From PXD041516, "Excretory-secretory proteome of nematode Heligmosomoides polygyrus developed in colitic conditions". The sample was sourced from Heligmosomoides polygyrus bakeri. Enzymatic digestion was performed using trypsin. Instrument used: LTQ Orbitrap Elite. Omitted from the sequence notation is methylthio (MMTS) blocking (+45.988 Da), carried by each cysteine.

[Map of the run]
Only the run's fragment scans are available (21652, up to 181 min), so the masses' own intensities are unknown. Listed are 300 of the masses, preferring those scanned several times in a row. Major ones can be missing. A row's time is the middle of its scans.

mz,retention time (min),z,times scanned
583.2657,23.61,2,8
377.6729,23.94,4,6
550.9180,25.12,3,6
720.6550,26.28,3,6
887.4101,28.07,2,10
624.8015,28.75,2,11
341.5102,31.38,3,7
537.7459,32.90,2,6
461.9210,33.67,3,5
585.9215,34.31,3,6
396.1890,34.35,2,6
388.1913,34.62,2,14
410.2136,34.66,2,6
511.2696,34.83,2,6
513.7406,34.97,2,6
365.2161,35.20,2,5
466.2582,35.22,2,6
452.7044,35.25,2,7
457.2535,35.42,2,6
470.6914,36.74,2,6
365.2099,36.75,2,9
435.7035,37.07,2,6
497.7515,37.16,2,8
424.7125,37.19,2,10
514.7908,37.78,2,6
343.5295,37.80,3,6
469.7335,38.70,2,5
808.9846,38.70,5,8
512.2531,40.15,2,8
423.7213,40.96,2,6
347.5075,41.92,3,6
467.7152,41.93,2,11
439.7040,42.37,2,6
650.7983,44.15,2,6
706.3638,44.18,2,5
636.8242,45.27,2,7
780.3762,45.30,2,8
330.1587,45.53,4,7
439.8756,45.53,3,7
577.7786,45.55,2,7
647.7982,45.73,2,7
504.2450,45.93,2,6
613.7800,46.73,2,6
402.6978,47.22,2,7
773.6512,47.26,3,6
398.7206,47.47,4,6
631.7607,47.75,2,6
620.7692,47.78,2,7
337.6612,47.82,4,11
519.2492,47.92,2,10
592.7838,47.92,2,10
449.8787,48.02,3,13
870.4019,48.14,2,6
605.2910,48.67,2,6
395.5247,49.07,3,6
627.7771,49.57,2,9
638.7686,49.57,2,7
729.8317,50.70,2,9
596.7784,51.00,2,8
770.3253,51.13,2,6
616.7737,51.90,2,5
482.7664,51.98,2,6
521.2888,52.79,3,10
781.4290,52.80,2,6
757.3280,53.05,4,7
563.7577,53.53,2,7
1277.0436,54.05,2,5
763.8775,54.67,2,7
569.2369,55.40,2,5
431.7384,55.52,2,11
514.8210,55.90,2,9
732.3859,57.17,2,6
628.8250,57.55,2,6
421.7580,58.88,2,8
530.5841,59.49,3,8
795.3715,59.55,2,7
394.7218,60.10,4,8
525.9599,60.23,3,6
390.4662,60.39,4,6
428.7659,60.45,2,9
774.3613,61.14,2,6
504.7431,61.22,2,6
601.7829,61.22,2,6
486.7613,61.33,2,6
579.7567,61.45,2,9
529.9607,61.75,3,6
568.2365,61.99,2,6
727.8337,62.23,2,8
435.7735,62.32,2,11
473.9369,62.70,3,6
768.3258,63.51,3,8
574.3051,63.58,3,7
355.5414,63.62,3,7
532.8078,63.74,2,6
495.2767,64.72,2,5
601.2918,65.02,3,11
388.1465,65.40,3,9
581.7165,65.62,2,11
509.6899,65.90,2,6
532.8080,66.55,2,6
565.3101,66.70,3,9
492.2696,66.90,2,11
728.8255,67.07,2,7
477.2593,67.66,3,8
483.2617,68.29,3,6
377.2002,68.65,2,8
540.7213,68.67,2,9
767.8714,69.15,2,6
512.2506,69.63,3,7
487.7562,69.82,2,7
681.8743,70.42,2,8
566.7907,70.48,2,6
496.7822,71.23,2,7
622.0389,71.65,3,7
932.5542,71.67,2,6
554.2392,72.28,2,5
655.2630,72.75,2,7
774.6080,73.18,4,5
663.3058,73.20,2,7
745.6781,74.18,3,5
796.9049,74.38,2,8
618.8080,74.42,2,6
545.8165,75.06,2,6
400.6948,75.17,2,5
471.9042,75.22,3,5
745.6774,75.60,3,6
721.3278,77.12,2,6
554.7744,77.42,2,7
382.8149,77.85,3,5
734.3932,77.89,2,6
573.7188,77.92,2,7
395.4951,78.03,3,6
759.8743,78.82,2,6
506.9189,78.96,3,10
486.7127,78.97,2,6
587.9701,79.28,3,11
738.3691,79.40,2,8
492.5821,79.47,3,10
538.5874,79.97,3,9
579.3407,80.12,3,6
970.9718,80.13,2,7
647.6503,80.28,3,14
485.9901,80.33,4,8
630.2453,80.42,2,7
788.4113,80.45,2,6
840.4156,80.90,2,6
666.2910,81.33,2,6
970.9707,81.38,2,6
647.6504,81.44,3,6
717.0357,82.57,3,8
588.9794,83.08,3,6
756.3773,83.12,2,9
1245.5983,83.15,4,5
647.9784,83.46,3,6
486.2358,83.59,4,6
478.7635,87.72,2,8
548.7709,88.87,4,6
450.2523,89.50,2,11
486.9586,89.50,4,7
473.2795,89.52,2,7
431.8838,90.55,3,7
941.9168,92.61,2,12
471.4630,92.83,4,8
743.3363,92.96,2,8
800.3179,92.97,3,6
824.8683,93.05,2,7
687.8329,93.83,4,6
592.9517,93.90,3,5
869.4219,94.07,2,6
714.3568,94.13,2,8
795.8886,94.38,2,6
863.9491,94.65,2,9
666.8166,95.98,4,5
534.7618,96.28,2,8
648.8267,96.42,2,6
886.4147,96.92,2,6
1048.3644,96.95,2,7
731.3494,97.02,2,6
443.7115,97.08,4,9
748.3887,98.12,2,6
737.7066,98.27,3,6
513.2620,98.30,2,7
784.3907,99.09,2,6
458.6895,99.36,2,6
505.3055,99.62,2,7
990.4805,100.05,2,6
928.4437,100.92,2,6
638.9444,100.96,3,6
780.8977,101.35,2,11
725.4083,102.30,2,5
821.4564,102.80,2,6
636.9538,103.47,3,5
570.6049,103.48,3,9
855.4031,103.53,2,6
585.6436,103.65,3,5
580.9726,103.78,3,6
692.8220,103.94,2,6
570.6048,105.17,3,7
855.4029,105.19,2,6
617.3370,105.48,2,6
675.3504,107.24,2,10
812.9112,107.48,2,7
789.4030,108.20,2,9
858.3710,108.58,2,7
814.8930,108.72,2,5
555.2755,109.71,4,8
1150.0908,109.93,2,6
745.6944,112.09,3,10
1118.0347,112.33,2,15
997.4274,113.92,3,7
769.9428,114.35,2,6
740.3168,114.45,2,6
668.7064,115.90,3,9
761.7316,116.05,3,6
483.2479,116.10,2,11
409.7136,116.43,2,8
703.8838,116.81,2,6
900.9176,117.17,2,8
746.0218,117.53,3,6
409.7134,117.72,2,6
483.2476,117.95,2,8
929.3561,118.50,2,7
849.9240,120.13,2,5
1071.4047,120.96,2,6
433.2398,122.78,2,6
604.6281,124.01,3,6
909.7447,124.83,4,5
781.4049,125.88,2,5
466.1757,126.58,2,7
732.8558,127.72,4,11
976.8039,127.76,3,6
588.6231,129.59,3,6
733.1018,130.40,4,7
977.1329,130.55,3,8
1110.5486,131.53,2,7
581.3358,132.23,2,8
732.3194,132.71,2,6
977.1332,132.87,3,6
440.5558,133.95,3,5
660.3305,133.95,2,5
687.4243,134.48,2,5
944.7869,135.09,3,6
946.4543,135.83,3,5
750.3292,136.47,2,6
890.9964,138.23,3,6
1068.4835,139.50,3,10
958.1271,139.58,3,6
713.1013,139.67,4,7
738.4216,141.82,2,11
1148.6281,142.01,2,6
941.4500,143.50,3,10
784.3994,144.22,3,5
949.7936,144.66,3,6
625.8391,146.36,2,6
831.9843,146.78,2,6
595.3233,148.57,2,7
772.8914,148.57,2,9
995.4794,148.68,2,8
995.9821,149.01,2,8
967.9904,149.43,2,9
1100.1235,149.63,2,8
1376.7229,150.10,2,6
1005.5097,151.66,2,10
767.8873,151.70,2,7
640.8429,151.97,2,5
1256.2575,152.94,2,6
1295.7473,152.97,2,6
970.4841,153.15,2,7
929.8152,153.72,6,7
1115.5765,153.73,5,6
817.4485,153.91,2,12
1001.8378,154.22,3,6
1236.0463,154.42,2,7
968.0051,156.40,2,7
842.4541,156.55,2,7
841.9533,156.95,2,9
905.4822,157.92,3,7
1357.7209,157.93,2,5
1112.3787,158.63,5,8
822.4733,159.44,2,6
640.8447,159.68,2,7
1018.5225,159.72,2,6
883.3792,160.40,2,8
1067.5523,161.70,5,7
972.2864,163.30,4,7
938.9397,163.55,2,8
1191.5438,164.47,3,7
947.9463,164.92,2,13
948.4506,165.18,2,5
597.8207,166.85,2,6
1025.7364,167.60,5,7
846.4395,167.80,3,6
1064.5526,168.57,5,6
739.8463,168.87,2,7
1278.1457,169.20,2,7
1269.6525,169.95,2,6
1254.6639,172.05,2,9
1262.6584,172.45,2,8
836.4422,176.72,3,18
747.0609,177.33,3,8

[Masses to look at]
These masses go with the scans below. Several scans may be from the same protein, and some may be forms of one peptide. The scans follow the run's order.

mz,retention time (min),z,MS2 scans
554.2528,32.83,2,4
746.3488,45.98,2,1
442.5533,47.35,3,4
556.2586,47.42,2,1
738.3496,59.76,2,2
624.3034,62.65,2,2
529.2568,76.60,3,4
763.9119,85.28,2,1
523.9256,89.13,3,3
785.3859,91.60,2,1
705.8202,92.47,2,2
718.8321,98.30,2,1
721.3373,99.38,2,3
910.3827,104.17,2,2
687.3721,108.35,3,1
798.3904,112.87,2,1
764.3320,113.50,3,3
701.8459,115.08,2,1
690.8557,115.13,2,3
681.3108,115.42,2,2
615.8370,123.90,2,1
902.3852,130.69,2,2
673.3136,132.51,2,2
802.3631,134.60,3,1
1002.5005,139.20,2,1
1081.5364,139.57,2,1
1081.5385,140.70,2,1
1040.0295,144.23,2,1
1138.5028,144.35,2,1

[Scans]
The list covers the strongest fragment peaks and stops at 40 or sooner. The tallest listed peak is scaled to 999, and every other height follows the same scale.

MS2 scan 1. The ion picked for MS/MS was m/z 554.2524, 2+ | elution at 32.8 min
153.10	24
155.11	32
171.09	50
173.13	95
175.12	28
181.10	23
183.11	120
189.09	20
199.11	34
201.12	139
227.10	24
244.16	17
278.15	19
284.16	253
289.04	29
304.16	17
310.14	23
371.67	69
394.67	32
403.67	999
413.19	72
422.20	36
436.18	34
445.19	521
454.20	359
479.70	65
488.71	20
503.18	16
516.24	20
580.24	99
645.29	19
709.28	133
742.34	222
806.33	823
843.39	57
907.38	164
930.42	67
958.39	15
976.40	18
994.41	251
Marked peaks: {"175.12": "y1+", "304.16": "y2+", "580.24": "y4+", "709.28": "y5+", "806.33": "y6+", "403.67": "y6++", "907.38": "y7+", "454.20": "y7++", "994.41": "y8+", "201.12": "b2+", "516.24": "y4-CH4SO+", "645.29": "y5-CH4SO+", "742.34": "y6-CH4SO+", "371.67": "y6-CH4SO++", "394.67": "y6-H2O++", "843.39": "y7-CH4SO+", "422.20": "y7-CH4SO++", "445.19": "y7-H2O++", "930.42": "y8-CH4SO+", "976.40": "y8-H2O+", "488.71": "y8-H2O++", "183.11": "b2-H2O+", "284.16": "b3-H2O+", "173.13": "a2+", "181.10": "internal TP-H2O", "189.09": "internal ST", "199.11": "internal TP", "227.10": "internal PE", "503.18": "internal PEEM[Oxidation]"}
Potential peptides:
1. ISTPEEM[Oxidation]ER	99%

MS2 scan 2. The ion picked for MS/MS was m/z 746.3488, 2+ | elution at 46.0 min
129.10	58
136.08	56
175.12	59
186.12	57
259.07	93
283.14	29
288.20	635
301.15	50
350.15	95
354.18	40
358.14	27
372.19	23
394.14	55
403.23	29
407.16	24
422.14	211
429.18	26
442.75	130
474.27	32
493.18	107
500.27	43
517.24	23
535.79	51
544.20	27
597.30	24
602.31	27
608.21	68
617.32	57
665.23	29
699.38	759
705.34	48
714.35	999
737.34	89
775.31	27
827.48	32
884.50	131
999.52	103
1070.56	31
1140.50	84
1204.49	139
Marked peaks: {"175.12": "y1+", "288.20": "y2+", "403.23": "y3+", "474.27": "y4+", "699.38": "y6+", "827.48": "y7+", "884.50": "y8+", "442.75": "y8++", "999.52": "y9+", "500.27": "y9++", "1070.56": "y10+", "535.79": "y10++", "617.32": "y11++", "259.07": "b2+", "422.14": "b3+", "493.18": "b4+", "608.21": "b5+", "1204.49": "b11+", "358.14": "b3-CH4SO+", "429.18": "b4-CH4SO+", "544.20": "b5-CH4SO+", "775.31": "b7-H2O+", "1140.50": "b11-CH4SO+", "394.14": "a3+", "714.35": "parent-CH4SO++", "737.34": "parent-H2O++", "301.15": "internal DGK", "372.19": "internal ADGK", "407.16": "internal YADG", "136.08": "immonium Y"}
Potential peptides:
1. [Gln->pyro-Glu]-QM[Oxidation]YADGKPQADIR	99%

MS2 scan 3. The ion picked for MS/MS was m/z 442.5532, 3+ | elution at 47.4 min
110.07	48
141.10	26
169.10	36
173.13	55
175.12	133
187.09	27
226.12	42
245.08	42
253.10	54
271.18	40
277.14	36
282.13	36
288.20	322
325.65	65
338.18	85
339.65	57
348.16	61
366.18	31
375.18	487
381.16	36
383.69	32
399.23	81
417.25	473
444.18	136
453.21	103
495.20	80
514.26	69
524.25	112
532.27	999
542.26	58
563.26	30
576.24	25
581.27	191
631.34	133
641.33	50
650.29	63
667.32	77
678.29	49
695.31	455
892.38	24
Marked peaks: {"175.12": "y1+", "288.20": "y2+", "417.25": "y3+", "532.27": "y4+", "631.34": "y5+", "338.18": "b3+", "453.21": "b4+", "524.25": "b5+", "581.27": "b6+", "695.31": "b7+", "348.16": "b7++", "271.18": "y2-NH3+", "399.23": "y3-H2O+", "514.26": "y4-H2O+", "282.13": "b6-H2O++", "678.29": "b7-NH3+", "339.65": "b7-NH3++", "892.38": "b9-NH3+", "173.13": "a2+", "667.32": "a7+", "245.08": "internal DE", "253.10": "internal HD", "366.18": "internal LHD", "110.07": "immonium H"}
Potential peptides:
1. SLHDAGNVDELR	99%

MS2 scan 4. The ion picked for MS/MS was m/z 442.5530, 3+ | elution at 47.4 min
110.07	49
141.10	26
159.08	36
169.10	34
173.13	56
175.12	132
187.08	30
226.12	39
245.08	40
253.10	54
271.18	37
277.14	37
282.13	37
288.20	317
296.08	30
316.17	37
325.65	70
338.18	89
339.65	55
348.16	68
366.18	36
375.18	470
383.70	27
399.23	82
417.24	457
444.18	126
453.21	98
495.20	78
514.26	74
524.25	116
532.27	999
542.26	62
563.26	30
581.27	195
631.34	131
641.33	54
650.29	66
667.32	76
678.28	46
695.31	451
Same precursor as scan 3 and at about the same time. Shared peaks include that scan's b6+, b7+, b7++, y1+, y2+, y3+, y4+ and y5+.
Marked peaks: {"175.12": "y1+", "288.20": "y2+", "417.24": "y3+", "532.27": "y4+", "631.34": "y5+", "338.18": "b3+", "453.21": "b4+", "524.25": "b5+", "581.27": "b6+", "695.31": "b7+", "348.16": "b7++", "271.18": "y2-NH3+", "399.23": "y3-H2O+", "514.26": "y4-H2O+", "282.13": "b6-H2O++", "678.28": "b7-NH3+", "339.65": "b7-NH3++", "173.13": "a2+", "667.32": "a7+", "245.08": "internal DE", "366.18": "internal LHD", "110.07": "immonium H"}
Potential peptides:
1. SLHDAGNVDELR	99%

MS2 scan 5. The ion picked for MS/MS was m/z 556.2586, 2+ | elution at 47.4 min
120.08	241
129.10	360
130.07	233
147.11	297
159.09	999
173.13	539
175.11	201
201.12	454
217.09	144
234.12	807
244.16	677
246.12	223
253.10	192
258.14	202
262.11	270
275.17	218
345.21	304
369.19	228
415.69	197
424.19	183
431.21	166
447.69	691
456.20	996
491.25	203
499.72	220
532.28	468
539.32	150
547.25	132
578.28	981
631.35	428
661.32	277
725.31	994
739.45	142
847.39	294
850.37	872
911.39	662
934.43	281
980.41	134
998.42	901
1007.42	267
Marked peaks: {"147.11": "y1+", "275.17": "y2+", "491.25": "y4+", "578.28": "y5+", "725.31": "y6+", "911.39": "y7+", "456.20": "y7++", "998.42": "y8+", "499.72": "y8++", "201.12": "b2+", "661.32": "y6-CH4SO+", "847.39": "y7-CH4SO+", "447.69": "y7-NH3++", "934.43": "y8-CH4SO+", "980.41": "y8-H2O+", "369.19": "b3-H2O+", "173.13": "a2+", "547.25": "parent-H2O++", "159.09": "immonium W"}
Potential peptides:
1. LSWM[Oxidation]SSEQK	99%

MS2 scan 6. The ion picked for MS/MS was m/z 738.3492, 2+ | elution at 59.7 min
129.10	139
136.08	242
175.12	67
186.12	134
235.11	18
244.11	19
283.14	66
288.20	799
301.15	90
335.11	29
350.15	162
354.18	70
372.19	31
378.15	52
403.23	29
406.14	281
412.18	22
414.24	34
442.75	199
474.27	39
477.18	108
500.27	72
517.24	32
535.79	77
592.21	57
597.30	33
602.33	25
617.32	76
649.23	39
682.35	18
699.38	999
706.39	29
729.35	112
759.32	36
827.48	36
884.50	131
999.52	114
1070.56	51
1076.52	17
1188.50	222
Compared with scan 2, the neutral mass is about 16.00 Da lighter. Shared peaks include that scan's y7+, y8+, y8++, y9+, y9++, y10+, y10++ and y11++. Moved by the same mass: scan 2's b3+ to 406.14, b4+ to 477.18, b5+ to 592.21, b11+ to 1188.50.
Marked peaks: {"175.12": "y1+", "288.20": "y2+", "403.23": "y3+", "474.27": "y4+", "602.33": "y5+", "699.38": "y6+", "827.48": "y7+", "414.24": "y7++", "884.50": "y8+", "442.75": "y8++", "999.52": "y9+", "500.27": "y9++", "1070.56": "y10+", "535.79": "y10++", "617.32": "y11++", "406.14": "b3+", "477.18": "b4+", "592.21": "b5+", "649.23": "b6+", "1188.50": "b11+", "682.35": "y6-NH3+", "759.32": "b7-H2O+", "378.15": "a3+", "729.35": "parent-H2O++", "186.12": "internal GK", "235.11": "internal YA", "301.15": "internal DGK", "372.19": "internal ADGK", "412.18": "internal PQAD", "136.08": "immonium Y"}
Potential peptides:
1. [Gln->pyro-Glu]-QMYADGKPQADIR	99%

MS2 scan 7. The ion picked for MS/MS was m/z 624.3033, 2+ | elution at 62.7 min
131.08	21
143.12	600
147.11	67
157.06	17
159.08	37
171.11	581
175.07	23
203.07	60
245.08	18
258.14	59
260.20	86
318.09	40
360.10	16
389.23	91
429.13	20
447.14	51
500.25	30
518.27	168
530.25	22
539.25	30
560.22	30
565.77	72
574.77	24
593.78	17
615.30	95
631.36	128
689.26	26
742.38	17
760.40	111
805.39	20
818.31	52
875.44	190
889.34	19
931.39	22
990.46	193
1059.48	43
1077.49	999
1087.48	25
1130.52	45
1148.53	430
Marked peaks: {"147.11": "y1+", "260.20": "y2+", "518.27": "y4+", "631.36": "y5+", "760.40": "y6+", "875.44": "y7+", "990.46": "y8+", "1077.49": "y9+", "539.25": "y9++", "1148.53": "y10+", "574.77": "y10++", "171.11": "b2+", "258.14": "b3+", "1059.48": "y9-H2O+", "530.25": "y9-H2O++", "1130.52": "y10-H2O+", "565.77": "y10-H2O++", "143.12": "a2+", "615.30": "parent-H2O++", "131.08": "internal AS-CO", "159.08": "internal AS", "175.07": "internal SD-CO", "203.07": "internal SD", "245.08": "internal DE", "318.09": "internal SDD", "360.10": "internal DDE", "447.14": "internal SDDE"}
Potential peptides:
1. VASDDEIEELK	99%

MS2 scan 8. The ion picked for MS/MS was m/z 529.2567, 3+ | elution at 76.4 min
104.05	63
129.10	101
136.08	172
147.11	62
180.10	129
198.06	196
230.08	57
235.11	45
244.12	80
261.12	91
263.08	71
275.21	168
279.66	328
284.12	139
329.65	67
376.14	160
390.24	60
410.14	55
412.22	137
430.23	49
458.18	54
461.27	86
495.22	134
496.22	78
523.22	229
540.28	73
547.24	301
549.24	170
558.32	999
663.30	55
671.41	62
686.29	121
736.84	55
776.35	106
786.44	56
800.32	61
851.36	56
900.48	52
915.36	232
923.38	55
Marked peaks: {"147.11": "y1+", "275.21": "y2+", "390.24": "y3+", "461.27": "y4+", "558.32": "y5+", "279.66": "y5++", "671.41": "y6+", "786.44": "y7+", "900.48": "y8+", "736.84": "y12++", "261.12": "b2+", "523.22": "b4+", "686.29": "b5+", "800.32": "b6+", "915.36": "b7+", "129.10": "y1-H2O+", "851.36": "b7-CH4SO+", "495.22": "a4+", "230.08": "internal ND", "284.12": "internal PAD", "410.14": "internal M[Oxidation]DF", "412.22": "internal PADK", "104.05": "immonium M", "136.08": "immonium Y"}
Potential peptides:
1. IM[Oxidation]DFYNDLPADKK	99%

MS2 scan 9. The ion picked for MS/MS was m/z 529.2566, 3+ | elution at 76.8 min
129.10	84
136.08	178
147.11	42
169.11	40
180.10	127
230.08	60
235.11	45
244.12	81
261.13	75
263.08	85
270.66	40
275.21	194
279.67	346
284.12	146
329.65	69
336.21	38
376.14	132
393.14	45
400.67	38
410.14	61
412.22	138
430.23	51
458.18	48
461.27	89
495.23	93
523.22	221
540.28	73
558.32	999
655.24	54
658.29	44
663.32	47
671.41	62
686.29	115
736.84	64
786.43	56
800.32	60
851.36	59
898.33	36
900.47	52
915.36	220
Same precursor as scan 8 and at about the same time. Shared peaks include scan 8's y2+, y4+, y5+, y5++, y6+, y7+, y8+ and y12++.
Marked peaks: {"147.11": "y1+", "275.21": "y2+", "461.27": "y4+", "558.32": "y5+", "279.67": "y5++", "671.41": "y6+", "336.21": "y6++", "786.43": "y7+", "900.47": "y8+", "663.32": "y11++", "736.84": "y12++", "261.13": "b2+", "523.22": "b4+", "686.29": "b5+", "800.32": "b6+", "915.36": "b7+", "129.10": "y1-H2O+", "270.66": "y5-H2O++", "851.36": "b7-CH4SO+", "898.33": "b7-NH3+", "495.23": "a4+", "658.29": "a5+", "230.08": "internal ND", "284.12": "internal PAD", "410.14": "internal M[Oxidation]DF", "412.22": "internal PADK", "136.08": "immonium Y"}
Potential peptides:
1. IM[Oxidation]DFYNDLPADKK	99%

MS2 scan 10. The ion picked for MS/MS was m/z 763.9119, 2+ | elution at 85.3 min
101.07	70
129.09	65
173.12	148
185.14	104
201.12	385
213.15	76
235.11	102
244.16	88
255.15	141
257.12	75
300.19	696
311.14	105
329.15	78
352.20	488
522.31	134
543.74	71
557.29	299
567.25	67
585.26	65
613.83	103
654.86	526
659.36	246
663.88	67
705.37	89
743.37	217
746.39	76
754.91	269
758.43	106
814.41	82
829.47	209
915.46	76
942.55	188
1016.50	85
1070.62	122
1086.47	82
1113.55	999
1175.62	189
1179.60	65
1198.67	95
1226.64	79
Marked peaks: {"352.20": "y3+", "522.31": "y5+", "659.36": "y6+", "758.43": "y7+", "829.47": "y8+", "942.55": "y9+", "1070.62": "y10+", "1198.67": "y11+", "329.15": "b3+", "585.26": "b5+", "1175.62": "b11+", "705.37": "b13++", "311.14": "b3-H2O+", "567.25": "b5-H2O+", "754.91": "parent-H2O++", "101.07": "immonium Q"}
Potential peptides:
1. EAQQQLAVHGLPHV	90%

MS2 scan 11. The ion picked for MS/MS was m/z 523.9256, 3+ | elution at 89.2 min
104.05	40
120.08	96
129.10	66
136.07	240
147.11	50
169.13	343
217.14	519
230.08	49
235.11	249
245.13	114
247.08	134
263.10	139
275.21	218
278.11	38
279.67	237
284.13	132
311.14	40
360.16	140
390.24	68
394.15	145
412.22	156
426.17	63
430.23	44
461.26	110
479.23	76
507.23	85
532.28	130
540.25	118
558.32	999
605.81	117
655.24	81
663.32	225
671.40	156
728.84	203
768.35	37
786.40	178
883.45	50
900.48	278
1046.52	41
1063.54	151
Against scan 9, this peptide measures about 15.99 Da lighter. Shared peaks include scan 9's y1+, y2+, y5+, y5++, y8+ and y11++. Moved by the same mass, divided by the ion's charge: that scan's b2+ to 245.13, b4+ to 507.23, y12++ to 728.84.
Marked peaks: {"147.11": "y1+", "275.21": "y2+", "390.24": "y3+", "558.32": "y5+", "279.67": "y5++", "900.48": "y8+", "1063.54": "y9+", "532.28": "y9++", "605.81": "y10++", "663.32": "y11++", "728.84": "y12++", "245.13": "b2+", "360.16": "b3+", "507.23": "b4+", "129.10": "y1-H2O+", "883.45": "y8-NH3+", "1046.52": "y9-NH3+", "217.14": "a2+", "479.23": "a4+", "230.08": "internal ND", "235.11": "internal DF-CO", "247.08": "internal MD", "263.10": "internal DF", "278.11": "internal YN", "284.13": "internal PAD", "311.14": "internal FY", "412.22": "internal PADK", "426.17": "internal DFY", "104.05": "immonium M", "120.08": "immonium F", "136.07": "immonium Y"}
Potential peptides:
1. IMDFYNDLPADKK	99%

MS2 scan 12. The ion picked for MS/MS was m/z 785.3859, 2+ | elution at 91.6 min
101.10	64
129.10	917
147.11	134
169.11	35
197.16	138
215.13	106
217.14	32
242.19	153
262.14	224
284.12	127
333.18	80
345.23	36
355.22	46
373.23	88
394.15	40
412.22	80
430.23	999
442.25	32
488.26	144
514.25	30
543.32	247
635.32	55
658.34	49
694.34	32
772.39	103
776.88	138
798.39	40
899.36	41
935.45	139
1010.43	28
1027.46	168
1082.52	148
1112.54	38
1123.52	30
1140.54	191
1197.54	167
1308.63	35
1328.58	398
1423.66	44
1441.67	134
Marked peaks: {"147.11": "y1+", "262.14": "y2+", "333.18": "y3+", "430.23": "y4+", "543.32": "y5+", "658.34": "y6+", "772.39": "y7+", "935.45": "y8+", "1082.52": "y9+", "1197.54": "y10+", "1328.58": "y11+", "1441.67": "y12+", "242.19": "b2+", "373.23": "b3+", "488.26": "b4+", "635.32": "b5+", "798.39": "b6+", "1027.46": "b8+", "1140.54": "b9+", "1308.63": "b11+", "1423.66": "b12+", "129.10": "y1-H2O+", "412.22": "y4-H2O+", "355.22": "b3-H2O+", "1010.43": "b8-NH3+", "1123.52": "b9-NH3+", "345.23": "a3+", "1112.54": "a9+", "776.88": "parent-NH3++", "284.12": "internal PAD"}
Potential peptides:
1. KIMDFYNDLPADK	99%

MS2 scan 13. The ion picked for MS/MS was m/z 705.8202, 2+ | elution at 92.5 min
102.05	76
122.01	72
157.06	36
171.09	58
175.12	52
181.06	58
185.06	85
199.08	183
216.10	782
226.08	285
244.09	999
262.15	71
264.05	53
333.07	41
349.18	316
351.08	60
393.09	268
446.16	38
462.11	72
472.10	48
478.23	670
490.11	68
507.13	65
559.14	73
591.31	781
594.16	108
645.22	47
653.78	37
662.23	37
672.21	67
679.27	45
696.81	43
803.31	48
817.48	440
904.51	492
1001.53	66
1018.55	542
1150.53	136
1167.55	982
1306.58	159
Marked peaks: {"175.12": "y1+", "262.15": "y2+", "349.18": "y3+", "478.23": "y4+", "591.31": "y5+", "817.48": "y7+", "904.51": "y8+", "1018.55": "y9+", "1167.55": "y10+", "244.09": "b2+", "393.09": "b3+", "507.13": "b4+", "594.16": "b5+", "1001.53": "y9-NH3+", "1150.53": "y10-NH3+", "226.08": "b2-H2O+", "490.11": "b4-NH3+", "803.31": "b7-NH3+", "216.10": "a2+", "696.81": "parent-H2O++", "264.05": "internal CN", "333.07": "internal CNS-H2O", "351.08": "internal CNS", "102.05": "immonium E"}
Potential peptides:
1. NECNSLLIESSR	99%

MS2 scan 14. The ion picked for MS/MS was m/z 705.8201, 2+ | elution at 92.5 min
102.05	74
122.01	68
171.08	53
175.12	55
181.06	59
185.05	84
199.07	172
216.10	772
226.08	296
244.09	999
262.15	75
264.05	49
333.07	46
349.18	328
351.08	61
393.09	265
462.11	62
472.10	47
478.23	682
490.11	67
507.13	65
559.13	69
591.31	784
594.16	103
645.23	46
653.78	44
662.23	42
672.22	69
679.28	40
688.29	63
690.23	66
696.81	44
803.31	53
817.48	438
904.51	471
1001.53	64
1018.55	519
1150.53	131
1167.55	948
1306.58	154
The same precursor as scan 13 and at about the same time. Shared peaks include that scan's y2+, y3+, y4+, y5+, y7+, y8+, y9+ and y10+.
Marked peaks: {"175.12": "y1+", "262.15": "y2+", "349.18": "y3+", "478.23": "y4+", "591.31": "y5+", "817.48": "y7+", "904.51": "y8+", "1018.55": "y9+", "1167.55": "y10+", "244.09": "b2+", "393.09": "b3+", "507.13": "b4+", "594.16": "b5+", "1001.53": "y9-NH3+", "1150.53": "y10-NH3+", "226.08": "b2-H2O+", "490.11": "b4-NH3+", "690.23": "b6-NH3+", "803.31": "b7-NH3+", "216.10": "a2+", "696.81": "parent-H2O++", "264.05": "internal CN", "333.07": "internal CNS-H2O", "351.08": "internal CNS", "102.05": "immonium E"}
Potential peptides:
1. NECNSLLIESSR	99%

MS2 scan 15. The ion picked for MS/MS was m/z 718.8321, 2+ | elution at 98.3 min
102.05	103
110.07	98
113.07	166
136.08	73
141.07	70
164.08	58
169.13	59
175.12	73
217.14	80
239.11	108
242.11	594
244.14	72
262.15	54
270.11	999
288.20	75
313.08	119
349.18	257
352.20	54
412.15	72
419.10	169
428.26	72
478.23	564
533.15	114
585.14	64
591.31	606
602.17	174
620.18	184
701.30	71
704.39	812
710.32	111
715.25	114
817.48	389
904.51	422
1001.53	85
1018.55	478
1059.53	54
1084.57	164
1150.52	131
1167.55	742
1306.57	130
Against scan 13, this peptide measures about 26.02 Da heavier. Recurring here: scan 13's y2+, y3+, y4+, y5+, y7+, y8+, y9+ and y10+. Shifted by that mass: that scan's b2+ to 270.11, b3+ to 419.10, b4+ to 533.15, b5+ to 620.18.
Marked peaks: {"175.12": "y1+", "262.15": "y2+", "349.18": "y3+", "478.23": "y4+", "591.31": "y5+", "704.39": "y6+", "817.48": "y7+", "904.51": "y8+", "1018.55": "y9+", "1167.55": "y10+", "141.07": "b1+", "270.11": "b2+", "419.10": "b3+", "533.15": "b4+", "620.18": "b5+", "1001.53": "y9-NH3+", "1150.52": "y10-NH3+", "602.17": "b5-H2O+", "715.25": "b6-H2O+", "113.07": "a1+", "242.11": "a2+", "710.32": "parent-NH3++", "102.05": "immonium E"}
Potential peptides:
1. [Delta:H(2)C(2)]-NECNSLLIESSR	90%

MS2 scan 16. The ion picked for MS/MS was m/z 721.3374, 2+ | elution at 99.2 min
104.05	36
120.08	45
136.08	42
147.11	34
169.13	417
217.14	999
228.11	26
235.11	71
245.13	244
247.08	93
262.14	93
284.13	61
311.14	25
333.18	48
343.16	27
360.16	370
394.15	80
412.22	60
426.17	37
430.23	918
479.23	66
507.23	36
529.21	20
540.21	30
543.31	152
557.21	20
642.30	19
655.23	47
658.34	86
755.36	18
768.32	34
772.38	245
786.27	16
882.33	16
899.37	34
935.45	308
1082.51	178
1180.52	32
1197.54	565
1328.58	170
Against scan 11, this peptide measures about 128.09 Da lighter. Shared peaks include that scan's b2+, b3+, b4+ and y1+. Moved by the same mass: scan 11's y3+ to 262.14 (y2+ here), y5+ to 430.23 (y4+ here), y8+ to 772.38 (y7+ here), y9+ to 935.45 (y8+ here).
Marked peaks: {"147.11": "y1+", "262.14": "y2+", "333.18": "y3+", "430.23": "y4+", "543.31": "y5+", "658.34": "y6+", "772.38": "y7+", "935.45": "y8+", "1082.51": "y9+", "1197.54": "y10+", "1328.58": "y11+", "245.13": "b2+", "360.16": "b3+", "507.23": "b4+", "899.37": "b7+", "412.22": "y4-H2O+", "755.36": "y7-NH3+", "882.33": "b7-NH3+", "217.14": "a2+", "479.23": "a4+", "247.08": "internal MD", "284.13": "internal PAD", "311.14": "internal FY", "343.16": "internal NDL", "394.15": "internal MDF", "426.17": "internal DFY", "540.21": "internal DFYN", "557.21": "internal MDFY", "104.05": "immonium M", "120.08": "immonium F", "136.08": "immonium Y"}
Potential peptides:
1. IMDFYNDLPADK	99%

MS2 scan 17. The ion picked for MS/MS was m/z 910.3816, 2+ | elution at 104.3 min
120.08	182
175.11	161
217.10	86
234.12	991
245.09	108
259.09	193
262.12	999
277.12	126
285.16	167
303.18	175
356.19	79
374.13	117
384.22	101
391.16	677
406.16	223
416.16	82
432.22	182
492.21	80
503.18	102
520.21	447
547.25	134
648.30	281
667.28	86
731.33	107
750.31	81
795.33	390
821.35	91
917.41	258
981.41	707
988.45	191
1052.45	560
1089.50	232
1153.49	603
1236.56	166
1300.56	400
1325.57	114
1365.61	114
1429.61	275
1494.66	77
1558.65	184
Marked peaks: {"303.18": "y2+", "432.22": "y3+", "547.25": "y4+", "648.30": "y5+", "795.33": "y6+", "981.41": "y7+", "1052.45": "y8+", "1153.49": "y9+", "1300.56": "y10+", "1429.61": "y11+", "1558.65": "y12+", "262.12": "b2+", "391.16": "b3+", "520.21": "b4+", "667.28": "b5+", "731.33": "y6-CH4SO+", "917.41": "y7-CH4SO+", "988.45": "y8-CH4SO+", "1089.50": "y9-CH4SO+", "1236.56": "y10-CH4SO+", "1365.61": "y11-CH4SO+", "1494.66": "y12-CH4SO+", "245.09": "b2-NH3+", "374.13": "b3-NH3+", "503.18": "b4-NH3+", "750.31": "b6-H2O+", "821.35": "b7-H2O+", "234.12": "a2+", "492.21": "a4+", "259.09": "internal EE", "277.12": "internal FE", "406.16": "internal FEE", "120.08": "immonium F"}
Potential peptides:
1. NFEEFTAWM[Oxidation]TDEQR	99%

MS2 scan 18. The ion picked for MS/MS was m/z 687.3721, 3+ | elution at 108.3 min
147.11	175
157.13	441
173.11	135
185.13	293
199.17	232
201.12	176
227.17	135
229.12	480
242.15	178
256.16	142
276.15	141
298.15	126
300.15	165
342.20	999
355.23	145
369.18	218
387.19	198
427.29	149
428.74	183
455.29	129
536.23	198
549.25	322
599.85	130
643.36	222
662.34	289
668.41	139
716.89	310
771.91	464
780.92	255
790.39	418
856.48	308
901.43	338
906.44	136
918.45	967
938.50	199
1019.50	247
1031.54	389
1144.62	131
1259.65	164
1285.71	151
Marked peaks: {"147.11": "y1+", "668.41": "y6+", "599.85": "y12++", "1285.71": "y13+", "643.36": "y13++", "716.89": "y14++", "780.92": "y15++", "938.50": "y18++", "185.13": "b2+", "300.15": "b3+", "387.19": "b4+", "427.29": "y4-NH3+", "771.91": "y15-H2O++", "369.18": "b4-H2O+", "157.13": "a2+"}
Potential peptides:
1. ALDSIQFSSGTTAIHSALLK	90%

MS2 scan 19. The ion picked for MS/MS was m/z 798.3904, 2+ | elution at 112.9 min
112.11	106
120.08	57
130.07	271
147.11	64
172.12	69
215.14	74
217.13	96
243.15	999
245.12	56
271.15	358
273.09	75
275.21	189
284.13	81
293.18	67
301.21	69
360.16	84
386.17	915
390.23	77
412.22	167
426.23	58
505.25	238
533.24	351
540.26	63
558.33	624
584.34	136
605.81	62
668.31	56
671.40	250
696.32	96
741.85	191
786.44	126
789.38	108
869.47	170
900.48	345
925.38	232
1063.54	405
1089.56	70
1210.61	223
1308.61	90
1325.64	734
Compared with scan 11, the neutral mass is about 26.01 Da heavier. The peaks in common include scan 11's y1+, y2+, y3+, y5+, y8+, y9+ and y10++. Moved by the same mass: scan 11's b2+ to 271.15, b3+ to 386.17, b4+ to 533.24.
Marked peaks: {"147.11": "y1+", "275.21": "y2+", "390.23": "y3+", "558.33": "y5+", "786.44": "y7+", "900.48": "y8+", "1063.54": "y9+", "1210.61": "y10+", "605.81": "y10++", "1325.64": "y11+", "271.15": "b2+", "386.17": "b3+", "533.24": "b4+", "925.38": "b7+", "1308.61": "y11-NH3+", "112.11": "a1+", "243.15": "a2+", "505.25": "a4+", "789.38": "parent-H2O++", "412.22": "internal PADK", "120.08": "immonium F"}
Potential peptides:
1. [Delta:H(2)C(2)]-IMDFYNDLPADKK	55%
2. other	45%

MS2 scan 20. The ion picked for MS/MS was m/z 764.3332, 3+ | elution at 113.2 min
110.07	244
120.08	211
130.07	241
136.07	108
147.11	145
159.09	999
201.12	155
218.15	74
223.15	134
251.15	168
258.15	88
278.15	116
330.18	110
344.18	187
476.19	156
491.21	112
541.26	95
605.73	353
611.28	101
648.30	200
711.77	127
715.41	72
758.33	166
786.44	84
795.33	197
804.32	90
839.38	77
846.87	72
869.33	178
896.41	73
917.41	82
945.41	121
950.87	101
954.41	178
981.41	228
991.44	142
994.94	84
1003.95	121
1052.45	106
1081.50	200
Compared with scan 17, this peptide measures about 471.23 Da heavier. Shared peaks include scan 17's y5+, y6+, y7+ and y8+. Shifted by that mass: scan 17's b4+ to 991.44 (b8+ here).
Marked peaks: {"648.30": "y5+", "795.33": "y6+", "981.41": "y7+", "491.21": "y7++", "1052.45": "y8+", "991.44": "b8+", "611.28": "b10-H2O++", "201.12": "a2+", "758.33": "parent-H2O+++", "120.08": "immonium F", "159.09": "immonium W"}
Potential peptides:
1. DIDKNFEEFTAWM[Oxidation]TDEQR	90%

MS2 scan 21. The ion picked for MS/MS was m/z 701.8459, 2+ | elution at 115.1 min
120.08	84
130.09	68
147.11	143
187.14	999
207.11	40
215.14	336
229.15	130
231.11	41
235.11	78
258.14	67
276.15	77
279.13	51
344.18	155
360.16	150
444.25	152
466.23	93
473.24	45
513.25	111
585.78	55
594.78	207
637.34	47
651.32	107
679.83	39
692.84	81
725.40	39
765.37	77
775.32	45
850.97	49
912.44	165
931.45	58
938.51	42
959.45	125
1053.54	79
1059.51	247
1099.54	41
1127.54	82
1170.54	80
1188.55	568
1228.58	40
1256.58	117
Marked peaks: {"147.11": "y1+", "276.15": "y2+", "444.25": "y4+", "765.37": "y7+", "912.44": "y8+", "1059.51": "y9+", "1188.55": "y10+", "594.78": "y10++", "651.32": "y11++", "215.14": "b2+", "344.18": "b3+", "775.32": "b6+", "959.45": "b8+", "1127.54": "b10+", "1256.58": "b11+", "130.09": "y1-NH3+", "258.14": "y2-H2O+", "1170.54": "y10-H2O+", "585.78": "y10-H2O++", "473.24": "b4-H2O+", "187.14": "a2+", "931.45": "a8+", "1099.54": "a10+", "1228.58": "a11+", "692.84": "parent-H2O++", "120.08": "immonium F"}
Potential peptides:
1. TIEFFDALPAEK + a sodium ion in place of a proton (+21.982 Da) (site open)	90%

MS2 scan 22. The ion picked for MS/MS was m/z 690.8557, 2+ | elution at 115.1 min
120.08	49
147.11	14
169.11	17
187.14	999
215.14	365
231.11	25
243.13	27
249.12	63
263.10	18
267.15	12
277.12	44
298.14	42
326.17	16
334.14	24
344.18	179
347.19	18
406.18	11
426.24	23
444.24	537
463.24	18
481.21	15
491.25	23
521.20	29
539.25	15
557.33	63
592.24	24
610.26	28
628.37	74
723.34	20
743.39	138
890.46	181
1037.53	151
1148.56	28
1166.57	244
Relative to scan 21, the neutral mass is about 21.98 Da lighter. Recurring here: scan 21's b2+, b3+, y1+ and y4+. Moved by the same mass: that scan's y7+ to 743.39, y8+ to 890.46, y9+ to 1037.53, y10+ to 1166.57.
Marked peaks: {"147.11": "y1+", "347.19": "y3+", "444.24": "y4+", "557.33": "y5+", "628.37": "y6+", "743.39": "y7+", "890.46": "y8+", "1037.53": "y9+", "1166.57": "y10+", "215.14": "b2+", "344.18": "b3+", "491.25": "b4+", "426.24": "y4-H2O+", "1148.56": "y10-H2O+", "326.17": "b3-H2O+", "187.14": "a2+", "243.13": "internal IE", "249.12": "internal EF-CO", "263.10": "internal FD", "277.12": "internal EF", "334.14": "internal FDA", "481.21": "internal FFDA", "120.08": "immonium F"}
Potential peptides:
1. TIEFFDALPAEK	99%

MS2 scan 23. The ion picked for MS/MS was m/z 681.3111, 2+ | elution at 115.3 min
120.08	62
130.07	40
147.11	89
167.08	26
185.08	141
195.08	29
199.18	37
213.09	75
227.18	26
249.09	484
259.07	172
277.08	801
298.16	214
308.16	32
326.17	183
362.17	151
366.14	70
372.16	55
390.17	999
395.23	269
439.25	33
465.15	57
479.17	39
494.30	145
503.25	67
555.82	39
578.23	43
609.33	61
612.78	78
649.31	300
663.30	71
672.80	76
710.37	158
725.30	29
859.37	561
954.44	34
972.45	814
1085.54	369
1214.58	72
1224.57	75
Marked peaks: {"147.11": "y1+", "395.23": "y3+", "494.30": "y4+", "609.33": "y5+", "710.37": "y6+", "859.37": "y7+", "972.45": "y8+", "1085.54": "y9+", "1214.58": "y10+", "277.08": "b2+", "390.17": "b3+", "503.25": "b4+", "954.44": "y8-H2O+", "213.09": "b2-CH4SO+", "259.07": "b2-H2O+", "326.17": "b3-CH4SO+", "372.16": "b3-H2O+", "439.25": "b4-CH4SO+", "249.09": "a2+", "362.17": "a3+", "649.31": "parent-CH4SO++", "672.80": "parent-NH3++", "227.18": "internal IL", "465.15": "internal CTDV", "479.17": "internal LCTD"}
Potential peptides:
1. M[Oxidation]EILCTDVFTK	99%

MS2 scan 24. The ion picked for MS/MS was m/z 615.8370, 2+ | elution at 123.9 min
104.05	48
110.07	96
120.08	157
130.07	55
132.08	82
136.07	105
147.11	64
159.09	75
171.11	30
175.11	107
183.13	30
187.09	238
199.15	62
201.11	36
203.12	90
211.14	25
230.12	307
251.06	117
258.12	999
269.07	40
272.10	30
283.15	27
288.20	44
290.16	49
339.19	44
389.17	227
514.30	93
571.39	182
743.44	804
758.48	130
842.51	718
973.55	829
Marked peaks: {"571.39": "y5+", "743.44": "y7+", "842.51": "y8+", "973.55": "y9+", "258.12": "b2+", "389.17": "b3+", "230.12": "a2+", "104.05": "immonium M"}
Potential peptides:
1. AWMVGDALLVR	90%

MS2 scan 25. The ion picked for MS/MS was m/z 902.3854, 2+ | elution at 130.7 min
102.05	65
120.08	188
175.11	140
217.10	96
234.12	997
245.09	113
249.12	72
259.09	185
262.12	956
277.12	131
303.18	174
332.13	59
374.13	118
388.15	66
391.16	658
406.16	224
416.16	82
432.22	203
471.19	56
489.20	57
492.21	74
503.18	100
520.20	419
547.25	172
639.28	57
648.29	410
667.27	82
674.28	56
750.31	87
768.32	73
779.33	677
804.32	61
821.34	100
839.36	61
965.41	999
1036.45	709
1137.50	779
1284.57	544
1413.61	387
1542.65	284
Compared with scan 17, this peptide measures about 15.99 Da lighter. The peaks in common include that scan's b2+, b3+, b4+, b5+, y2+, y3+, y4+ and y5+. Moved by the same mass: scan 17's y6+ to 779.33, y7+ to 965.41, y8+ to 1036.45, y9+ to 1137.50, y10+ to 1284.57.
Marked peaks: {"303.18": "y2+", "432.22": "y3+", "547.25": "y4+", "648.29": "y5+", "779.33": "y6+", "965.41": "y7+", "1036.45": "y8+", "1137.50": "y9+", "1284.57": "y10+", "1413.61": "y11+", "1542.65": "y12+", "262.12": "b2+", "391.16": "b3+", "520.20": "b4+", "667.27": "b5+", "768.32": "b6+", "839.36": "b7+", "245.09": "b2-NH3+", "374.13": "b3-NH3+", "503.18": "b4-NH3+", "750.31": "b6-H2O+", "821.34": "b7-H2O+", "234.12": "a2+", "492.21": "a4+", "639.28": "a5+", "249.12": "internal FT", "259.09": "internal EE", "277.12": "internal FE", "406.16": "internal FEE", "102.05": "immonium E", "120.08": "immonium F"}
Potential peptides:
1. NFEEFTAWMTDEQR	99%

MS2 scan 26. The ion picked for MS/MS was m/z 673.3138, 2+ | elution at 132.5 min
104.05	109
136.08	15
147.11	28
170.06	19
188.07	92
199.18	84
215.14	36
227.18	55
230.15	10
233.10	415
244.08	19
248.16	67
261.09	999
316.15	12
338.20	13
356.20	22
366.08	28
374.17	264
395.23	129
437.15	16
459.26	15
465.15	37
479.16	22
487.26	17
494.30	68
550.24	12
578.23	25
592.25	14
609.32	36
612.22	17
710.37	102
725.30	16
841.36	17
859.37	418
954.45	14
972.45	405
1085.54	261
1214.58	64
Relative to scan 23, the neutral mass is about 15.99 Da lighter. Recurring here: that scan's y3+, y4+, y5+, y6+, y7+, y8+, y9+ and y10+. Shifted by that mass: scan 23's b2+ to 261.09, b3+ to 374.17, b4+ to 487.26.
Marked peaks: {"147.11": "y1+", "248.16": "y2+", "395.23": "y3+", "494.30": "y4+", "609.32": "y5+", "710.37": "y6+", "859.37": "y7+", "972.45": "y8+", "1085.54": "y9+", "1214.58": "y10+", "261.09": "b2+", "374.17": "b3+", "487.26": "b4+", "230.15": "y2-H2O+", "841.36": "y7-H2O+", "954.45": "y8-H2O+", "233.10": "a2+", "199.18": "internal IL-CO", "227.18": "internal IL", "316.15": "internal TDV", "366.08": "internal CTD", "465.15": "internal CTDV", "479.16": "internal LCTD", "104.05": "immonium M"}
Potential peptides:
1. MEILCTDVFTK	99%

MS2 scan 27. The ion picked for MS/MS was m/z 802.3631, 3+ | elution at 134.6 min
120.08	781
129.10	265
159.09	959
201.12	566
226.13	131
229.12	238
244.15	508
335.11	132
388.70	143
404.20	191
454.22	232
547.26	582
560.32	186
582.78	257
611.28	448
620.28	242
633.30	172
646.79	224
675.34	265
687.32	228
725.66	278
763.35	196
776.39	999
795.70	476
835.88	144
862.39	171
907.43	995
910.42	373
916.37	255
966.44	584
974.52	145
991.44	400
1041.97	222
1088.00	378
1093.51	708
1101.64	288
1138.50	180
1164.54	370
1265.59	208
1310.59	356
Marked peaks: {"560.32": "y4+", "675.34": "y5+", "776.39": "y6+", "388.70": "y6++", "907.43": "y7+", "454.22": "y7++", "1093.51": "y8+", "547.26": "y8++", "1164.54": "y9+", "582.78": "y9++", "1265.59": "y10+", "633.30": "y10++", "835.88": "y13++", "966.44": "y15++", "687.32": "y16+++", "1088.00": "y17++", "725.66": "y17+++", "229.12": "b2+", "862.39": "b7+", "991.44": "b8+", "1138.50": "b9+", "620.28": "b10++", "1310.59": "b11+", "611.28": "b10-H2O++", "646.79": "b11-H2O++", "201.12": "a2+", "795.70": "parent-H2O+++", "120.08": "immonium F", "159.09": "immonium W"}
Potential peptides:
1. DIDKNFEEFTAWMTDEQRK selected as M+2	90%

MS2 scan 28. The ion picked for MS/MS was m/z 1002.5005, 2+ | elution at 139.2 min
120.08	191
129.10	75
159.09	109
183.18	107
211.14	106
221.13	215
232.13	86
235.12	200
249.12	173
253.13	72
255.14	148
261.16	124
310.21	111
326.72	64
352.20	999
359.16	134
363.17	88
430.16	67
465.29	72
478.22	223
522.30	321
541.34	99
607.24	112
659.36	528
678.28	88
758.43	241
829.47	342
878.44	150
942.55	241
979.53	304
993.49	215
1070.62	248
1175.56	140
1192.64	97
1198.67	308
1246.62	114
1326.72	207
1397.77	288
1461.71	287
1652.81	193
Compared with scan 10, this peptide measures about 477.18 Da heavier. Shared peaks include scan 10's y3+, y5+, y6+, y7+, y8+, y9+, y10+ and y11+. Shifted by that mass: that scan's b11+ to 1652.81 (b15+ here).
Marked peaks: {"255.14": "y2+", "352.20": "y3+", "465.29": "y4+", "522.30": "y5+", "659.36": "y6+", "758.43": "y7+", "829.47": "y8+", "942.55": "y9+", "1070.62": "y10+", "1198.67": "y11+", "1326.72": "y12+", "1397.77": "y13+", "878.44": "y16++", "249.12": "b2+", "363.17": "b3+", "607.24": "b5+", "678.28": "b6+", "1652.81": "b15+", "221.13": "a2+", "993.49": "parent-H2O++", "211.14": "internal LP", "235.12": "internal PH", "430.16": "internal NDEA", "120.08": "immonium F"}
Potential peptides:
1. TFNDEAQQQLAVHGLPHV	99%

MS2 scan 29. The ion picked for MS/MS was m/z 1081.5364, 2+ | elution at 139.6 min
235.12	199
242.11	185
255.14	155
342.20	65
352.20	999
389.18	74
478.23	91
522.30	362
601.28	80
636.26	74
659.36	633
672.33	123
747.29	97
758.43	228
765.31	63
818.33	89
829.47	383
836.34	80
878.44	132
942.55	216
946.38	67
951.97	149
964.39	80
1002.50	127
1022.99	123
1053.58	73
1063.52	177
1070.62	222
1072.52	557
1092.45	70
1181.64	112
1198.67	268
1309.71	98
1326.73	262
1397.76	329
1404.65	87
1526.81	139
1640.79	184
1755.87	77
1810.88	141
Against scan 28, this peptide measures about 158.07 Da heavier. Recurring here: that scan's y7+, y8+, y9+, y10+, y11+, y12+, y13+ and y16++. Shifted by that mass: that scan's b5+ to 765.31 (b7+ here), b6+ to 836.34 (b8+ here), b15+ to 1810.88 (b17+ here).
Marked peaks: {"255.14": "y2+", "352.20": "y3+", "522.30": "y5+", "659.36": "y6+", "758.43": "y7+", "829.47": "y8+", "942.55": "y9+", "1070.62": "y10+", "1198.67": "y11+", "1326.73": "y12+", "1397.76": "y13+", "1526.81": "y14+", "1755.87": "y16+", "878.44": "y16++", "951.97": "y17++", "1002.50": "y18++", "636.26": "b6+", "765.31": "b7+", "836.34": "b8+", "964.39": "b9+", "1092.45": "b10+", "1404.65": "b13+", "1640.79": "b15+", "1810.88": "b17+", "1022.99": "b19++", "1053.58": "y10-NH3+", "1181.64": "y11-NH3+", "1309.71": "y12-NH3+", "242.11": "b3-H2O+", "389.18": "b4-H2O+", "747.29": "b7-H2O+", "818.33": "b8-H2O+", "946.38": "b9-H2O+", "1072.52": "parent-H2O++", "235.12": "internal PH"}
Potential peptides:
1. GTTFNDEAQQQLAVHGLPHV	99%

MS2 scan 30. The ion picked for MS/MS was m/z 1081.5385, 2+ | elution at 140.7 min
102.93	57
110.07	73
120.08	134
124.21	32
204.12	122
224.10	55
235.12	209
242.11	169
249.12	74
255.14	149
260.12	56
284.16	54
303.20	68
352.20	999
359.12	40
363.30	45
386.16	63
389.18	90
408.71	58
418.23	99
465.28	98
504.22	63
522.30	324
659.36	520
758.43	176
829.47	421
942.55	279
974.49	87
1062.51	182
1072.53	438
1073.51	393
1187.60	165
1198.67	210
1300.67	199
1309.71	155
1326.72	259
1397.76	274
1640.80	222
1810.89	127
Same precursor as scan 29. Shared peaks include scan 29's y5+, y6+, y7+, y8+, y9+, y11+, y12+ and y13+.
Marked peaks: {"255.14": "y2+", "352.20": "y3+", "465.28": "y4+", "522.30": "y5+", "659.36": "y6+", "758.43": "y7+", "829.47": "y8+", "942.55": "y9+", "1198.67": "y11+", "1326.72": "y12+", "1397.76": "y13+", "260.12": "b3+", "1309.71": "y12-NH3+", "242.11": "b3-H2O+", "389.18": "b4-H2O+", "1072.53": "parent-H2O++", "235.12": "internal PH", "249.12": "internal TF", "359.12": "internal NDE", "110.07": "immonium H", "120.08": "immonium F"}
Potential peptides:
1. GTTFNDEAQQQLAVHGLPHV	99%

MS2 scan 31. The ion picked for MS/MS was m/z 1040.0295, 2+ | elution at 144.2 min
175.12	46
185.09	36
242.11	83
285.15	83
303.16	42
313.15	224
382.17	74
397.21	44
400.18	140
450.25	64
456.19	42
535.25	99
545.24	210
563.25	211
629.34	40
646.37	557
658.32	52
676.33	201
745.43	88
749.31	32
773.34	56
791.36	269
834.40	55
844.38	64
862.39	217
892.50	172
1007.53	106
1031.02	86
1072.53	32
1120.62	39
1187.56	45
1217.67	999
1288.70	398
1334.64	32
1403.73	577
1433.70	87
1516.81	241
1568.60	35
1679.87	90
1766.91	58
Marked peaks: {"175.12": "y1+", "450.25": "y3+", "646.37": "y5+", "745.43": "y6+", "892.50": "y7+", "1007.53": "y8+", "1120.62": "y9+", "1217.67": "y10+", "1288.70": "y11+", "1403.73": "y12+", "1516.81": "y13+", "1679.87": "y14+", "1766.91": "y15+", "185.09": "b2+", "242.11": "b3+", "313.15": "b4+", "400.18": "b5+", "563.25": "b6+", "676.33": "b7+", "791.36": "b8+", "862.39": "b9+", "1072.53": "b11+", "1187.56": "b12+", "1334.64": "b13+", "1433.70": "b14+", "629.34": "y5-NH3+", "382.17": "b5-H2O+", "545.24": "b6-H2O+", "658.32": "b7-H2O+", "773.34": "b8-H2O+", "844.38": "b9-H2O+", "535.25": "a6+", "834.40": "a9+", "1031.02": "parent-H2O++", "397.21": "internal IDAP"}
Potential peptides:
1. PSGASYIDAPIDFVPVFQR	99%

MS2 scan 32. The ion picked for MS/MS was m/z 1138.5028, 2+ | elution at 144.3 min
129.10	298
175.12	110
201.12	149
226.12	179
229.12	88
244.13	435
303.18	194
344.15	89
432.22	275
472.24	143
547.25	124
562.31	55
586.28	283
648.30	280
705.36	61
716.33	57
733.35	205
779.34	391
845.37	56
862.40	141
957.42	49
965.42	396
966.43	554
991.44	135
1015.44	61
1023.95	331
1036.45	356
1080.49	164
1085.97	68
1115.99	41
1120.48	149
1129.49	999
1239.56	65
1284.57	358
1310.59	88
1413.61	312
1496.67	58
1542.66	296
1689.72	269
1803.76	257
Marked peaks: {"175.12": "y1+", "303.18": "y2+", "432.22": "y3+", "547.25": "y4+", "648.30": "y5+", "779.34": "y6+", "965.42": "y7+", "1036.45": "y8+", "1284.57": "y10+", "1413.61": "y11+", "1542.66": "y12+", "1689.72": "y13+", "845.37": "y13++", "1803.76": "y14+", "966.43": "y15++", "1023.95": "y16++", "1080.49": "y17++", "229.12": "b2+", "344.15": "b3+", "472.24": "b4+", "586.28": "b5+", "733.35": "b6+", "862.40": "b7+", "991.44": "b8+", "1239.56": "b10+", "1310.59": "b11+", "1496.67": "b12+", "957.42": "y15-H2O++", "1015.44": "y16-NH3++", "716.33": "b6-NH3+", "201.12": "a2+", "705.36": "a6+", "1129.49": "parent-NH3++", "244.13": "internal DK"}
Potential peptides:
1. DIDKNFEEFTAWMTDEQR selected as M+1	99%

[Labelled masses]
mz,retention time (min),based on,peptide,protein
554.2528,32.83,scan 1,ISTPEEM[Oxidation]ER,F-BAR domain-containing protein (A0A3P7ZEG5)
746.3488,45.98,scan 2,[Gln->pyro-Glu]-QM[Oxidation]YADGKPQADIR,F-BAR domain-containing protein (A0A3P7ZEG5)
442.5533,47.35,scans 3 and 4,SLHDAGNVDELR,F-BAR domain-containing protein (A0A3P7ZEG5)
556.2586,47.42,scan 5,LSWM[Oxidation]SSEQK,F-BAR domain-containing protein (A0A3P7ZEG5)
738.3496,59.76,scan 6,[Gln->pyro-Glu]-QMYADGKPQADIR,F-BAR domain-containing protein (A0A3P7ZEG5)
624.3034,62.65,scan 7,VASDDEIEELK,F-BAR domain-containing protein (A0A3P7ZEG5)
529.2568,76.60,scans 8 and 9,IM[Oxidation]DFYNDLPADKK,F-BAR domain-containing protein (A0A3P7ZEG5)
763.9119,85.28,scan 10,EAQQQLAVHGLPHV,GLOBIN domain-containing protein (A0A183FL83)
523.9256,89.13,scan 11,IMDFYNDLPADKK,F-BAR domain-containing protein (A0A3P7ZEG5)
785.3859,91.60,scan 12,KIMDFYNDLPADK,F-BAR domain-containing protein (A0A3P7ZEG5)
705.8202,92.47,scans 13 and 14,NECNSLLIESSR,F-BAR domain-containing protein (A0A3P7ZEG5)
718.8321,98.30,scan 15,[Delta:H(2)C(2)]-NECNSLLIESSR,F-BAR domain-containing protein (A0A3P7ZEG5)
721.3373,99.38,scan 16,IMDFYNDLPADK,F-BAR domain-containing protein (A0A3P7ZEG5)
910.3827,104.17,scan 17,NFEEFTAWM[Oxidation]TDEQR,F-BAR domain-containing protein (A0A3P7ZEG5)
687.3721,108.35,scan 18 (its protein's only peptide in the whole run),ALDSIQFSSGTTAIHSALLK,VWFA domain-containing protein (A0A183FV49) (rests on one peptide)
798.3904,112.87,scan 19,[Delta:H(2)C(2)]-IMDFYNDLPADKK (uncertain),"F-BAR domain-containing protein (A0A3P7ZEG5), if the peptide is right"
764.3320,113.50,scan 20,DIDKNFEEFTAWM[Oxidation]TDEQR,F-BAR domain-containing protein (A0A3P7ZEG5)
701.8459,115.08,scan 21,"TIEFFDALPAEK, carrying a sodium ion in place of a proton (+21.982 Da) at an undetermined site",F-BAR domain-containing protein (A0A3P7ZEG5)
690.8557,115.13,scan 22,TIEFFDALPAEK,F-BAR domain-containing protein (A0A3P7ZEG5)
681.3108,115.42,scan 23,M[Oxidation]EILCTDVFTK,F-BAR domain-containing protein (A0A3P7ZEG5)
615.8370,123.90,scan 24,AWMVGDALLVR,Uncharacterized protein (A0A3P8E2I6)
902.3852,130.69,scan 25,NFEEFTAWMTDEQR,F-BAR domain-containing protein (A0A3P7ZEG5)
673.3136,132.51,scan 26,MEILCTDVFTK,F-BAR domain-containing protein (A0A3P7ZEG5)
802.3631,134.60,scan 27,DIDKNFEEFTAWMTDEQRK selected as M+2,F-BAR domain-containing protein (A0A3P7ZEG5)
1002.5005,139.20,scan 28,TFNDEAQQQLAVHGLPHV,GLOBIN domain-containing protein (A0A183FL83)
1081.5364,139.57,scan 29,GTTFNDEAQQQLAVHGLPHV,GLOBIN domain-containing protein (A0A183FL83)
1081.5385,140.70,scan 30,GTTFNDEAQQQLAVHGLPHV,GLOBIN domain-containing protein (A0A183FL83)
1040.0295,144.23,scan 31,PSGASYIDAPIDFVPVFQR,Uncharacterized protein (A0A3P8E2I6)
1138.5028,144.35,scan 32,DIDKNFEEFTAWMTDEQR selected as M+1,F-BAR domain-containing protein (A0A3P7ZEG5)

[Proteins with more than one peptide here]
- Scans 1, 2, 3, 4, 5, 6, 7, 8, 9, 11, 12, 13, 14, 15, 16, 17, 20, 21, 22, 23, 25, 26, 27 and 32: 14 peptides of F-BAR domain-containing protein (HPBE_LOCUS9834, A0A3P7ZEG5). These scans cover residues 47-60, 89-99, 134-145, 149-167, 186-197, 216-224, 227-238, 259-269, 284-292 and 297-309 of its 1629 residues. Scan 19 may belong here too.
- Scans 10, 28, 29 and 30: 3 peptides of GLOBIN domain-containing protein (HPBE_LOCUS7986, A0A183FL83). These scans cover residues 129-148 of its 148 residues.
- Scans 24 and 31: 2 peptides of Uncharacterized protein (HPBE_LOCUS16647, A0A3P8E2I6). These scans cover residues 443-453 and 486-504 of its 649 residues.